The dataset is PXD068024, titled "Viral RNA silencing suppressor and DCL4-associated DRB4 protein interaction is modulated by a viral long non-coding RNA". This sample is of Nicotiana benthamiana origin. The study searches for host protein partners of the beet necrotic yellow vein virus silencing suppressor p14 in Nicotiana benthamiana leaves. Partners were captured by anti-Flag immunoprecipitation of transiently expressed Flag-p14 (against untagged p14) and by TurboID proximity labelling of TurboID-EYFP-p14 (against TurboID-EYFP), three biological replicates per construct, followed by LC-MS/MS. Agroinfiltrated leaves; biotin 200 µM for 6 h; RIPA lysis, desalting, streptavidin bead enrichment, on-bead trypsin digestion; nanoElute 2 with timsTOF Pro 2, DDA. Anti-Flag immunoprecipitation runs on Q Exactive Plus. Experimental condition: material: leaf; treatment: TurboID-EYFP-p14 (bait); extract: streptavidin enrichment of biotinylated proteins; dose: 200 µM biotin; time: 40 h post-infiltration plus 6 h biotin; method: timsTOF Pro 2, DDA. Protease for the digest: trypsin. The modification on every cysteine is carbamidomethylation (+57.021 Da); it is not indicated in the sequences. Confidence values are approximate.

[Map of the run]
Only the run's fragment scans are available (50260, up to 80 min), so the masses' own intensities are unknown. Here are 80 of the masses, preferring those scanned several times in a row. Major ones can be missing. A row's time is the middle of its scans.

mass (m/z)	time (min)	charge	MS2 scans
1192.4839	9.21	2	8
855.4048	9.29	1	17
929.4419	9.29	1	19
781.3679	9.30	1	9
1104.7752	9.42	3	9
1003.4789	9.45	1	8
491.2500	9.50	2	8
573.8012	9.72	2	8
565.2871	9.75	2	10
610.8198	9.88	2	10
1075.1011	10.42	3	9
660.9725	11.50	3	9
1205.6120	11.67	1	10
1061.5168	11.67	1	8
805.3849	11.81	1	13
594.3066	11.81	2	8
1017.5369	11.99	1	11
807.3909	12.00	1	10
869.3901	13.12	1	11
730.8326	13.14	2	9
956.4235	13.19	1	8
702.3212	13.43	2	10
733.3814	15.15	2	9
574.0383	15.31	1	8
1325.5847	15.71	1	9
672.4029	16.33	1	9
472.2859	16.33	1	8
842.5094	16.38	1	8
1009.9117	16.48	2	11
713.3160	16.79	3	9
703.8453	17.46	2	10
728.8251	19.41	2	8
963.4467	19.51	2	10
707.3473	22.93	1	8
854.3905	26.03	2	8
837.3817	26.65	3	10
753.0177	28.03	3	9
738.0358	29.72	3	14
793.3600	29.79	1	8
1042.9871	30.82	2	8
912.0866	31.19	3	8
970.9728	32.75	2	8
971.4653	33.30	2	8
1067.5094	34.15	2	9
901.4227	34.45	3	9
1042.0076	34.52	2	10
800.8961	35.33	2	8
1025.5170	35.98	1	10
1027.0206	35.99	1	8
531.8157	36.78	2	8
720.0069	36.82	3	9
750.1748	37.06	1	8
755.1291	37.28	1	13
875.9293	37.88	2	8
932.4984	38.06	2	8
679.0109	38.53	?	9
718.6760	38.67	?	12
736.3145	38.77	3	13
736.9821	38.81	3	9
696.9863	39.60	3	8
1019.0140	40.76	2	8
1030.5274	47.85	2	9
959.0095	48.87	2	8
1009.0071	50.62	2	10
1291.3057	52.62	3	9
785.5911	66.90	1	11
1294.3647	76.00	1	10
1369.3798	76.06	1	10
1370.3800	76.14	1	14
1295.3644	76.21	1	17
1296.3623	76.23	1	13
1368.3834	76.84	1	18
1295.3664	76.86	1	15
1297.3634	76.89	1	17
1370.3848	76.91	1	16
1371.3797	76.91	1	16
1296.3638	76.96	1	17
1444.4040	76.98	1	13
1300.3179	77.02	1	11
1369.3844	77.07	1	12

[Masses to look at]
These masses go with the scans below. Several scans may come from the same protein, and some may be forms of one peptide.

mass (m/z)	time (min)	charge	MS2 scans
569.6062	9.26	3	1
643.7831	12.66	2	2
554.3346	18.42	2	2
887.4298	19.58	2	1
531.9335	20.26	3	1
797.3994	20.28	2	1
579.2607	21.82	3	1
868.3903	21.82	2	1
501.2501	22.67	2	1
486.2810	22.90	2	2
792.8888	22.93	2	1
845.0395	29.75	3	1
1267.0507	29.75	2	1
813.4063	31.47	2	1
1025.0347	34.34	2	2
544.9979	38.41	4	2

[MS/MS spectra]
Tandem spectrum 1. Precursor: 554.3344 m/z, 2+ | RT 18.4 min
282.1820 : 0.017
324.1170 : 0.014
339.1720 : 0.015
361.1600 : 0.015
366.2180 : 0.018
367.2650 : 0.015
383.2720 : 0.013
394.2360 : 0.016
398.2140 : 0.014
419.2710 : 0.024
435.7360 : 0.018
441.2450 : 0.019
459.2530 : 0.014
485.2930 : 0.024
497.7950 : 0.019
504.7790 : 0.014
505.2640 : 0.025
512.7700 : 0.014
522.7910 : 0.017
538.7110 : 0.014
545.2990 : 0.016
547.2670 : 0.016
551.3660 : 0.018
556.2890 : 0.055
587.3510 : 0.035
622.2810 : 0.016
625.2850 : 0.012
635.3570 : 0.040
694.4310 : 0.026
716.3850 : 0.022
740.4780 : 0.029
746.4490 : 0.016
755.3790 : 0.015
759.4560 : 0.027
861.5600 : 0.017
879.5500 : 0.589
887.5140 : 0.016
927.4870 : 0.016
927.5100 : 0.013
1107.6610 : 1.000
Peaks accounted for: PAL internal at 282.18, y4 at 485.29, y9 2+ at 497.80, PALLR internal at 551.37, y6-NH3 at 694.43, y8 at 879.55, p at 1107.66
Best hit: IDPALLRPGR (uncertain, 60%); or LDPALLRPGR (outside chance, 30%)
The sequence fits with Ile and with Leu.
From: Cell division cycle protein 48 homolog (LOC104235320, A0A1U7XLI7, Nicotiana sylvestris)

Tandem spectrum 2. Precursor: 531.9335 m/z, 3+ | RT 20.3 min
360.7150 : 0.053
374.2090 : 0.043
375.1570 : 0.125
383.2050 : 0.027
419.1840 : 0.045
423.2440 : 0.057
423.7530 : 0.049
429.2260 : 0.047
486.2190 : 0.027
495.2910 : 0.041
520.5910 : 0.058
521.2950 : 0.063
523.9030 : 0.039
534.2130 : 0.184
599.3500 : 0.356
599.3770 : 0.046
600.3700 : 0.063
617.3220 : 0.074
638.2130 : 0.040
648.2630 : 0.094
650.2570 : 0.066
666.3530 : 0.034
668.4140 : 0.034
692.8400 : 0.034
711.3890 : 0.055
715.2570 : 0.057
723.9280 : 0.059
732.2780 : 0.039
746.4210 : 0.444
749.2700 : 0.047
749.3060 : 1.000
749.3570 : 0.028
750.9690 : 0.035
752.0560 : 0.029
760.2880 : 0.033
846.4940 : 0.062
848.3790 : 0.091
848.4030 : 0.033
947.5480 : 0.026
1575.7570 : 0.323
Peaks accounted for: y6 2+ at 375.16, y3 at 419.18, b8 2+ at 423.24, y4 at 534.21, b6 at 599.35, y5 at 648.26, y6-NH3 at 732.28, b7 at 746.42, y6 at 749.31, y7 at 848.38
Best hit: KGVSINFVTNDDER (probable, 90%)
From: a variant or close relative of Eukaryotic initiation factor 4A-15 (Q40468, Nicotiana tabacum)

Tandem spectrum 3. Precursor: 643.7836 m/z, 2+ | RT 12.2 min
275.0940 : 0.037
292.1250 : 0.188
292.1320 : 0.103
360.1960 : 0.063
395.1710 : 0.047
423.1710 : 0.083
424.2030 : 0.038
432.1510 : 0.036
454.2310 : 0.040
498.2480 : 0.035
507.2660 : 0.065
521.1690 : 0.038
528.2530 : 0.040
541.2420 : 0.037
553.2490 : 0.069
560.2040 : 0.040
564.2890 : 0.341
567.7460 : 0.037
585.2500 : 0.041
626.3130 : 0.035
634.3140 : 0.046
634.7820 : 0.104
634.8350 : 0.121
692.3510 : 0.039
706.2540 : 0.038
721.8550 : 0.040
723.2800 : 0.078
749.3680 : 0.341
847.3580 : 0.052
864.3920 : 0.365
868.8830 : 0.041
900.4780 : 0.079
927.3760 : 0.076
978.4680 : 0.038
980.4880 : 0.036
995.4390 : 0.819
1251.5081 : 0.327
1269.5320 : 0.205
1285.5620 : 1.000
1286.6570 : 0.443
Peaks accounted for: b2 at 292.13, y3 at 360.20, a3 at 395.17, b3 at 423.17, y4 at 507.27, b4-NH3 at 521.17, y10-H2O 2+ at 553.25, y5 at 564.29, p-H2O 2+ at 634.78, y6 at 692.35, b6-NH3 at 706.25, b6 at 723.28, y7 at 749.37, y8-NH3 at 847.36, y8 at 864.39, b8 at 927.38, y9 at 995.44
Best hit: YQMDGQGFQGR (secure, 99%)
From: Serine/arginine-rich SC35-like splicing factor SCL33 (LOC104227823, A0A1U7WII2, Nicotiana sylvestris)

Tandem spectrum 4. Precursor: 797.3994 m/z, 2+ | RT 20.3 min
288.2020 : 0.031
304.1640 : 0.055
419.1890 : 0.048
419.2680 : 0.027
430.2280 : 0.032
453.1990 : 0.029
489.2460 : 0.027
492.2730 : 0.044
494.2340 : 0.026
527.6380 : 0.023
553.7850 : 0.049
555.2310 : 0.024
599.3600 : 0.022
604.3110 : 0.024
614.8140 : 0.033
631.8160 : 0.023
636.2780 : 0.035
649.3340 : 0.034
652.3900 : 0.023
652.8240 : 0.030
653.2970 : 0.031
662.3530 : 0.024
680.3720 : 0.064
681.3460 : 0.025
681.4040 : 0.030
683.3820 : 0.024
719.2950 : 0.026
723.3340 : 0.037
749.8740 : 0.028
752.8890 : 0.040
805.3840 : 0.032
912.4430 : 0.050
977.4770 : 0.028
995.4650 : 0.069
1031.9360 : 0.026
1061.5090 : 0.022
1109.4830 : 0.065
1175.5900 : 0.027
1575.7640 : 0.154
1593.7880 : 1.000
Peaks accounted for: y2 at 304.16, y3 at 419.19, b6 at 599.36, y9 at 1109.48, b11 at 1175.59, p at 1593.79
Best hit: KGVSINFVTNDDER (probable, 90%)
From: a variant or close relative of Eukaryotic initiation factor 4A-15 (Q40468, Nicotiana tabacum)

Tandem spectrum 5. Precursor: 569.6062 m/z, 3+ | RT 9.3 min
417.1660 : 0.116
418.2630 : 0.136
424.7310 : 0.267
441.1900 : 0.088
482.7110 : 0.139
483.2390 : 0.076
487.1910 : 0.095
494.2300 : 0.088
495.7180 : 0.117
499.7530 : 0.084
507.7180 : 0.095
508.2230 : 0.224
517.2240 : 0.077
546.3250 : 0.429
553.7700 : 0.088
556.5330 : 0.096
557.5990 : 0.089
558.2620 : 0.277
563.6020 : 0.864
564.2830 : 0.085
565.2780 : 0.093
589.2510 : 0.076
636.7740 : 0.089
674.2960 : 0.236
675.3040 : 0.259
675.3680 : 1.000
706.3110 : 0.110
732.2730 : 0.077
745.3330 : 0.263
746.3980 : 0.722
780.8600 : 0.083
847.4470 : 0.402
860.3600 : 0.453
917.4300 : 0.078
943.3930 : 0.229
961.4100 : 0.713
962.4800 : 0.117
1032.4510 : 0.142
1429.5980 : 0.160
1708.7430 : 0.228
Peaks accounted for: y4 at 418.26, b10-H2O 2+ at 507.72, b10-NH3 2+ at 508.22, y5 at 546.33, p-H2O 3+ at 563.60, b12-NH3 2+ at 636.77, b6 at 674.30, y6 at 675.37, b7 at 745.33, y7 at 746.40, b15 2+ at 780.86, y8 at 847.45, b8 at 860.36, b9-H2O at 943.39, b9 at 961.41, y9 at 962.48, b10 at 1032.45, b14-H2O at 1429.60
Best hit: KAEDTEADTAEQSAIK (secure, 99%)
From: AP-2 complex subunit alpha (LOC104220490, A0A1U7VXH4, Nicotiana sylvestris)

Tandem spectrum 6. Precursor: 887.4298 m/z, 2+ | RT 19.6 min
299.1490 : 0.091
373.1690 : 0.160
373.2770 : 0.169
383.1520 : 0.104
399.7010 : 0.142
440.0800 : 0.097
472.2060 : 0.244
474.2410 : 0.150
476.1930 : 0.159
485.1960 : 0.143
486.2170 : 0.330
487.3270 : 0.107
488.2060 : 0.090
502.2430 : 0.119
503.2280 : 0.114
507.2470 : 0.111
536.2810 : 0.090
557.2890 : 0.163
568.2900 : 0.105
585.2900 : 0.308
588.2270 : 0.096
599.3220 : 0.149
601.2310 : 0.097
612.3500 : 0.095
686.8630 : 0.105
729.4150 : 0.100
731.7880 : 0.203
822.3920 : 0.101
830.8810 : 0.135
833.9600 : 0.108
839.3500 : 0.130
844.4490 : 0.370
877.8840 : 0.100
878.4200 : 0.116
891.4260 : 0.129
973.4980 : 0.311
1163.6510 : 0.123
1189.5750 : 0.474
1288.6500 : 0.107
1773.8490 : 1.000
Peaks accounted for: ADVS internal at 373.17, y3 at 373.28, b5 at 486.22, y4 at 487.33, a6 at 557.29, b6 at 585.29, y6 at 729.42, y15 2+ at 830.88, y7 at 844.45, p-H2O 2+ at 878.42, y8 at 973.50, y10 at 1189.58, y11 at 1288.65, p at 1773.85
Best hit: LADADVSEEDQNNLLK (secure, 99%)
From: non-specific serine/threonine protein kinase (LOC104210687, A0A1U7UP77, Nicotiana sylvestris)

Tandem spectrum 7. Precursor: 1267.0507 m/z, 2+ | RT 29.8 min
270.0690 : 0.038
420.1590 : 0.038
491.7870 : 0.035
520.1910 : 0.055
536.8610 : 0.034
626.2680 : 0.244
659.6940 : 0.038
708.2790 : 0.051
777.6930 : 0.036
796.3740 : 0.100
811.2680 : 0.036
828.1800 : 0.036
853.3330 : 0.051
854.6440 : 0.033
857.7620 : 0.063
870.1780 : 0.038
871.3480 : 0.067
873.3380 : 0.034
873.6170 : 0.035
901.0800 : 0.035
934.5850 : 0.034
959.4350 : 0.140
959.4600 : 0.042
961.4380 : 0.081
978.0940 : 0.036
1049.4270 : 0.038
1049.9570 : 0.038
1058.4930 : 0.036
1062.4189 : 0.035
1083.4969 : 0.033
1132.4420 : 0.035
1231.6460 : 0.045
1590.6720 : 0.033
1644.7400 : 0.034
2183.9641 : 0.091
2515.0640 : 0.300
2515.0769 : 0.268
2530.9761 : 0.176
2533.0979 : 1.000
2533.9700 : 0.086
Peaks accounted for: y4 at 626.27, b7-H2O at 708.28, y6 at 796.37, b8-H2O at 871.35, y7 at 959.44, y8 at 1058.49, b11 at 1132.44, y14 at 1644.74, y19 at 2183.96, p at 2533.10
Best hit: DSFSTTSYGDATNQVYGLYQCR (probable, 90%)
From: Cysteine-rich repeat secretory protein 55-like (LOC107827691, A0A1S4DAB9, Nicotiana tabacum)

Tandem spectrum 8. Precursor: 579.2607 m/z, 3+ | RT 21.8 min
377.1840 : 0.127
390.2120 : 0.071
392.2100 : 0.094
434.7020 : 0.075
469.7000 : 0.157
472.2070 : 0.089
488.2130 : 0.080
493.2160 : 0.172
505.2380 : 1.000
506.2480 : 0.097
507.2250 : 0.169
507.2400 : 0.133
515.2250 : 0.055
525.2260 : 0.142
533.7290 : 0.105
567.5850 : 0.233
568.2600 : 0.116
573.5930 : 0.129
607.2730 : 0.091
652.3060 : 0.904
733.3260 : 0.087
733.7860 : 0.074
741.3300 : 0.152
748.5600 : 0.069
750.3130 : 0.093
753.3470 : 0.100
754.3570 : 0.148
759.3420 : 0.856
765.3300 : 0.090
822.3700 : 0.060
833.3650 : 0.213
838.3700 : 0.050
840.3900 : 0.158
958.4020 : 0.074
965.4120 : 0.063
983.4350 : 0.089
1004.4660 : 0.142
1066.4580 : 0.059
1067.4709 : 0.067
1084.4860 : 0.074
Peaks accounted for: y6 2+ at 377.18, y3 at 390.21, y4-NH3 at 488.21, y8-H2O 2+ at 493.22, y4 at 505.24, VDHY internal at 515.23, b9-H2O 2+ at 533.73, p-NH3 3+ at 573.59, b10-H2O 2+ at 607.27, y5 at 652.31, b6 at 733.33, y6 at 753.35, y12 2+ at 759.34, y7-H2O at 822.37, y7 at 840.39, b8-H2O at 965.41, b8 at 983.44, b9-H2O at 1066.46, b9 at 1084.49
Best hit: AFVDHYYSTFDTNR (secure, 99%)
From: Nuclear transport factor 2-like (LOC104235014, A0A1U7X4G4, Nicotiana sylvestris)

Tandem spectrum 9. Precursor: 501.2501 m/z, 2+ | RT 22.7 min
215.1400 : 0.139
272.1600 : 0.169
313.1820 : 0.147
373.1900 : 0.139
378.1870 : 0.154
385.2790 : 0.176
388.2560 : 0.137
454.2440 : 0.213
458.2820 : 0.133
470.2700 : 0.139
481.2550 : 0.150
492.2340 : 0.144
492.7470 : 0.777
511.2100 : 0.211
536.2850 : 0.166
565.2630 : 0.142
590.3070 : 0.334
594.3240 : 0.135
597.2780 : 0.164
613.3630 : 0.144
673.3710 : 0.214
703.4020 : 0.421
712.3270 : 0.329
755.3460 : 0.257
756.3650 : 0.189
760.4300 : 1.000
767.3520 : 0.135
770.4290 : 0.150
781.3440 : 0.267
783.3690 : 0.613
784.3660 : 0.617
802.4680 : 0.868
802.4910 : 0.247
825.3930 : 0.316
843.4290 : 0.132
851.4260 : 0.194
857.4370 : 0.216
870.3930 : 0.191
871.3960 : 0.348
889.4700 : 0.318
Peaks accounted for: y3-H2O at 272.16, b5 at 565.26, b6 at 712.33, b7 at 783.37, b7 13C at 784.37, y7 at 857.44, b8 at 870.39
Best hit: GSKEYFASI (secure, 99%)
From: thioredoxin-dependent peroxiredoxin (LOC104217636, A0A1U7VIR8, Nicotiana sylvestris)

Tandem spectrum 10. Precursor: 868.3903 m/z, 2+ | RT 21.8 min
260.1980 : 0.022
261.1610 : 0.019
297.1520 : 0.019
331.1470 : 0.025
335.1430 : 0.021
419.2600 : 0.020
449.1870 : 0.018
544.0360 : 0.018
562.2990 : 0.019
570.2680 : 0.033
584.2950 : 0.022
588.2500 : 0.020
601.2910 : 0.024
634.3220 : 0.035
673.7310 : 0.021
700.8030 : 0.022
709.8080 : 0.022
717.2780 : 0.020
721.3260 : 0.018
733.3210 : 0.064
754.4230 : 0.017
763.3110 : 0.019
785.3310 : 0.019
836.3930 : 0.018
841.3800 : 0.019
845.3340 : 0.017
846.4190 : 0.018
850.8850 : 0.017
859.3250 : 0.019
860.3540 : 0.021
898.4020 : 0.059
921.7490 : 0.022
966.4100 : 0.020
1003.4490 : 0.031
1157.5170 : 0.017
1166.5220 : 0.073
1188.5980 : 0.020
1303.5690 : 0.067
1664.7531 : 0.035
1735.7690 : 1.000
Peaks accounted for: b5 at 570.27, y11-H2O 2+ at 700.80, y11 2+ at 709.81, b6 at 733.32, y8 at 1003.45, y9 at 1166.52, y10 at 1303.57, y13 at 1664.75, p at 1735.77
Best hit: AFVDHYYSTFDTNR (probable, 90%)
From: Nuclear transport factor 2-like (LOC104235014, A0A1U7X4G4, Nicotiana sylvestris)

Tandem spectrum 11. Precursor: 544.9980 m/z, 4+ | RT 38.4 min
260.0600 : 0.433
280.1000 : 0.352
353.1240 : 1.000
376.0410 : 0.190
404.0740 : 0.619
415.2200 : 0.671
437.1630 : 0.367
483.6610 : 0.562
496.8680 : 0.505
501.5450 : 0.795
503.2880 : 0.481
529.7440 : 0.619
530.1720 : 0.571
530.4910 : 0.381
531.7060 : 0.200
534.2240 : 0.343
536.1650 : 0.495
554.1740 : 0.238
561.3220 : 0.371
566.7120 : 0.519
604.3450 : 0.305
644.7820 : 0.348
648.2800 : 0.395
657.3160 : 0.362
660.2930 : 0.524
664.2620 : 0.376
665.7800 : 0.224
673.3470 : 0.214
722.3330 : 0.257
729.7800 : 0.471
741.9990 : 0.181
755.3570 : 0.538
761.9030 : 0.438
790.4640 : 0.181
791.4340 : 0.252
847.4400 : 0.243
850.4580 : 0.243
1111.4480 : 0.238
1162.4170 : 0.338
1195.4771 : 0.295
Peaks accounted for: nothing assigned
Best hit: no peptide assigned

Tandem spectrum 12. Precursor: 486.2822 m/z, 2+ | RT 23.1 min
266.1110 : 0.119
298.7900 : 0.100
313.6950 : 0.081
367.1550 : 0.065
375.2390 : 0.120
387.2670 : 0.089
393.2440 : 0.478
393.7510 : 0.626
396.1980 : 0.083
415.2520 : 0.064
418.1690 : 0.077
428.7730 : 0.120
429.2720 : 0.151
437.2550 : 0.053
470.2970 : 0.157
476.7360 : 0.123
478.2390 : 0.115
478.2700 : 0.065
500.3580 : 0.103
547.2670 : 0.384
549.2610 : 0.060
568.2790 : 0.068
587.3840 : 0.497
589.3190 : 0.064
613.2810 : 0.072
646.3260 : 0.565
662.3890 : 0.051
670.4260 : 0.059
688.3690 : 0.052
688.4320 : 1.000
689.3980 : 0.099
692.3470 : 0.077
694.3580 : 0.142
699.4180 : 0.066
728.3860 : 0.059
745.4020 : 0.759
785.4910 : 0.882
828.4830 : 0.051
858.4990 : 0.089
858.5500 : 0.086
Peaks accounted for: b3-H2O at 266.11, b4-H2O at 367.16, y3 at 387.27, y7 2+ at 393.24, TSLL internal at 415.25, y8 2+ at 428.77, y4 at 500.36, y5 at 587.38, y6-H2O at 670.43, y6 at 688.43, y7 at 785.49
Best hit: DAPTSLLVR (probable, 95%)
From: Serine/arginine-rich SC35-like splicing factor SCL33 (LOC104227823, A0A1U7WII2, Nicotiana sylvestris)

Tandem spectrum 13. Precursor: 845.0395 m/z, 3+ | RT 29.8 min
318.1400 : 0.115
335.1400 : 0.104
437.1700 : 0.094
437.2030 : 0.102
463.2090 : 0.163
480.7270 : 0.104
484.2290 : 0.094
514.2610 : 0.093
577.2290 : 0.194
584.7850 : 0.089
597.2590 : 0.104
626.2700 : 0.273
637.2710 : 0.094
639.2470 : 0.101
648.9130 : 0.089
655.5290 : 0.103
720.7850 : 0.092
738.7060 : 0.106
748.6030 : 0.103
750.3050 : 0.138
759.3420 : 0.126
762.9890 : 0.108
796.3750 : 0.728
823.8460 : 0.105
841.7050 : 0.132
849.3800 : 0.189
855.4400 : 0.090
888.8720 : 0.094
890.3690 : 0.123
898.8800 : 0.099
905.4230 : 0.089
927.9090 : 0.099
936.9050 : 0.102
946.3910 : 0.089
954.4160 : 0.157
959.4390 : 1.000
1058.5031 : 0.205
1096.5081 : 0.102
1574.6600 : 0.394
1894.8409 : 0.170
The same neutral mass as scan 7, in a different charge state and at about the same time. The peaks in common include scan 7's y4, y6, y7 and y8.
Peaks accounted for: b4 at 437.17, FSTT internal at 437.20, y3 at 463.21, y4 at 626.27, y6 at 796.38, b9 at 946.39, y7 at 959.44, y8 at 1058.50, b15 at 1574.66, y16 at 1894.84
Best hit: DSFSTTSYGDATNQVYGLYQCR (probable, 90%)
From: Cysteine-rich repeat secretory protein 55-like (LOC107827691, A0A1S4DAB9, Nicotiana tabacum)

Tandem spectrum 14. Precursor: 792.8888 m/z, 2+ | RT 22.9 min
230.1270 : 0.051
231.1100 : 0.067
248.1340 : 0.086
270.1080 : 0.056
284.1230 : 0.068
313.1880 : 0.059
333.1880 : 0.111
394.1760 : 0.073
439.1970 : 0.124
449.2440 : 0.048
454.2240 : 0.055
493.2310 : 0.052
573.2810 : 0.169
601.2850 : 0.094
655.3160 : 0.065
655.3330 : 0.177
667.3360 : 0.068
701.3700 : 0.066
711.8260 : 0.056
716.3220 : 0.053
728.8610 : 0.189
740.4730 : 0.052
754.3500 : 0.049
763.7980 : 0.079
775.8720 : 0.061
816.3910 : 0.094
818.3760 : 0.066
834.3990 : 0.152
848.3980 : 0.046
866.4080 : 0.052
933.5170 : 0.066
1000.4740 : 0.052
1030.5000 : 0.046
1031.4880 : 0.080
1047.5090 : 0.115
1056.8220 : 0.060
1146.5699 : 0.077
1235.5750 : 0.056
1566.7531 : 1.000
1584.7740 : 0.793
Peaks accounted for: VNV internal at 313.19, y2 at 333.19, b3 at 439.20, y10 2+ at 655.33, y5-H2O at 701.37, y11 2+ at 728.86, y6-H2O at 816.39, y6 at 834.40, b7-H2O at 848.40, b7 at 866.41, y8-NH3 at 1030.50, y8 at 1047.51, y9 at 1146.57, b10-NH3 at 1235.58, p at 1584.77
Best hit: QFYVNVDKEEWK (secure, 99%)
From: Eukaryotic initiation factor 4A-15 (Q40468, Nicotiana tabacum)

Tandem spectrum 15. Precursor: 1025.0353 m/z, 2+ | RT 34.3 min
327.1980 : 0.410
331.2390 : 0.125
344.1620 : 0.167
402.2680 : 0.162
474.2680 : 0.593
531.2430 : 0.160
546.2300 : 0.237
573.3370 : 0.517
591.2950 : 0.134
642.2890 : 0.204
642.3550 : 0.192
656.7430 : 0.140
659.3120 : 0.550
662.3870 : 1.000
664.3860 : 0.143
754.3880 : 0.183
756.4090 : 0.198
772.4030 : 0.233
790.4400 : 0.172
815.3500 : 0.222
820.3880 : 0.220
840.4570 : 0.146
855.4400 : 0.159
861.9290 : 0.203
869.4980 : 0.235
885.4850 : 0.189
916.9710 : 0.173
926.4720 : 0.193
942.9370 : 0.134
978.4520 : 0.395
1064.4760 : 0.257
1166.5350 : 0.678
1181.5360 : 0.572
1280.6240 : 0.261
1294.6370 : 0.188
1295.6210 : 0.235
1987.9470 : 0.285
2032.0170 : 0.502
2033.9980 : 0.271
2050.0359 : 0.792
Peaks accounted for: b3 at 327.20, y3 at 331.24, y4 at 402.27, b4 at 474.27, b5 at 573.34, y6 at 662.39, y7 at 790.44, y15 2+ at 861.93, y16-H2O 2+ at 916.97
Best hit: VVQFVTNNEDLQPYAALK (probable, 90%)
From: AP-2 complex subunit alpha (LOC104220490, A0A1U7VXH4, Nicotiana sylvestris)

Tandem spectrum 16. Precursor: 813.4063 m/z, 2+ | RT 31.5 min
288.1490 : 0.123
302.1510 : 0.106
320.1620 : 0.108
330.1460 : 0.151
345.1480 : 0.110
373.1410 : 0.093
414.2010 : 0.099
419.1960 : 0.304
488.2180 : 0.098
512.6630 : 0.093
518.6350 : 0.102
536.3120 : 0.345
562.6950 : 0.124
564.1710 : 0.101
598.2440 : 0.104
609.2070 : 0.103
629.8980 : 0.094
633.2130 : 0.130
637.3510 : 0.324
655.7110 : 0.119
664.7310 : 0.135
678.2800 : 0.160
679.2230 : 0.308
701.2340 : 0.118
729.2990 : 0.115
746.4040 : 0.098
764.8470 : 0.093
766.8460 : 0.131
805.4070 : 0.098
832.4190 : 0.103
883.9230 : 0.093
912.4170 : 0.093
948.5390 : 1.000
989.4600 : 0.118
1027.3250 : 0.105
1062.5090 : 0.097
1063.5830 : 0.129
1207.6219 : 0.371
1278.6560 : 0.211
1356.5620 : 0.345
Peaks accounted for: a3 at 320.16, b3-H2O at 330.15, b4 at 419.20, b5-H2O at 488.22, y4 at 536.31, y5 at 637.35, b7 at 678.28, y8 at 948.54, b10 at 989.46, y11 at 1207.62, y12 at 1278.66
Best hit: M(+15.99)TVASGDPTLTFELK (probable, 90%)
From: AP-2 complex subunit alpha (LOC104220490, A0A1U7VXH4, Nicotiana sylvestris)

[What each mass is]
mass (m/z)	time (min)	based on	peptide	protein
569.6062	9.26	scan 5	KAEDTEADTAEQSAIK	AP-2 complex subunit alpha (A0A1U7VXH4)
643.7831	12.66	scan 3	YQMDGQGFQGR	Serine/arginine-rich SC35-like splicing factor SCL33 (A0A1U7WII2)
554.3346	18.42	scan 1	IDPALLRPGR (I or L uncertain)	Cell division cycle protein 48 homolog (A0A1U7XLI7)
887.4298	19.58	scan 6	LADADVSEEDQNNLLK	non-specific serine/threonine protein kinase (A0A1U7UP77)
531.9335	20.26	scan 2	KGVSINFVTNDDER	a variant or close relative of Eukaryotic initiation factor 4A-15 (Q40468)
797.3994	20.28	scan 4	KGVSINFVTNDDER	a variant or close relative of Eukaryotic initiation factor 4A-15 (Q40468)
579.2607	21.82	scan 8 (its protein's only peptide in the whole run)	AFVDHYYSTFDTNR	Nuclear transport factor 2-like (A0A1U7X4G4) (rests on one peptide)
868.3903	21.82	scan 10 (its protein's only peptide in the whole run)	AFVDHYYSTFDTNR	Nuclear transport factor 2-like (A0A1U7X4G4) (rests on one peptide)
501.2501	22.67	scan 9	GSKEYFASI	thioredoxin-dependent peroxiredoxin (A0A1U7VIR8)
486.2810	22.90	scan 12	DAPTSLLVR	Serine/arginine-rich SC35-like splicing factor SCL33 (A0A1U7WII2)
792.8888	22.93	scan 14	QFYVNVDKEEWK	Eukaryotic initiation factor 4A-15 (Q40468)
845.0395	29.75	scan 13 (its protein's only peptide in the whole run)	DSFSTTSYGDATNQVYGLYQCR	Cysteine-rich repeat secretory protein 55-like (A0A1S4DAB9) (rests on one peptide)
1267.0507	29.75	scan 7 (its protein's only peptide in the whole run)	DSFSTTSYGDATNQVYGLYQCR	Cysteine-rich repeat secretory protein 55-like (A0A1S4DAB9) (rests on one peptide)
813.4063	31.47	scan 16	M(+15.99)TVASGDPTLTFELK	AP-2 complex subunit alpha (A0A1U7VXH4)
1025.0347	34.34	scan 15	VVQFVTNNEDLQPYAALK	AP-2 complex subunit alpha (A0A1U7VXH4)
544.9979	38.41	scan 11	unassigned	-

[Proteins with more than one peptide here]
- Scans 2, 4 and 14: 2 peptides of Eukaryotic initiation factor 4A-15 (Q40468, Nicotiana tabacum) or of its close relatives.
- Scans 3 and 12: 2 peptides of Serine/arginine-rich SC35-like splicing factor SCL33 (LOC104227823, A0A1U7WII2, Nicotiana sylvestris). These scans cover residues 34-42 and 96-106 of its 263 residues.
- Scans 5, 15 and 16: 3 peptides of AP-2 complex subunit alpha (LOC104220490, A0A1U7VXH4, Nicotiana sylvestris). These scans cover residues 456-473, 606-621 and 961-975 of its 1020 residues.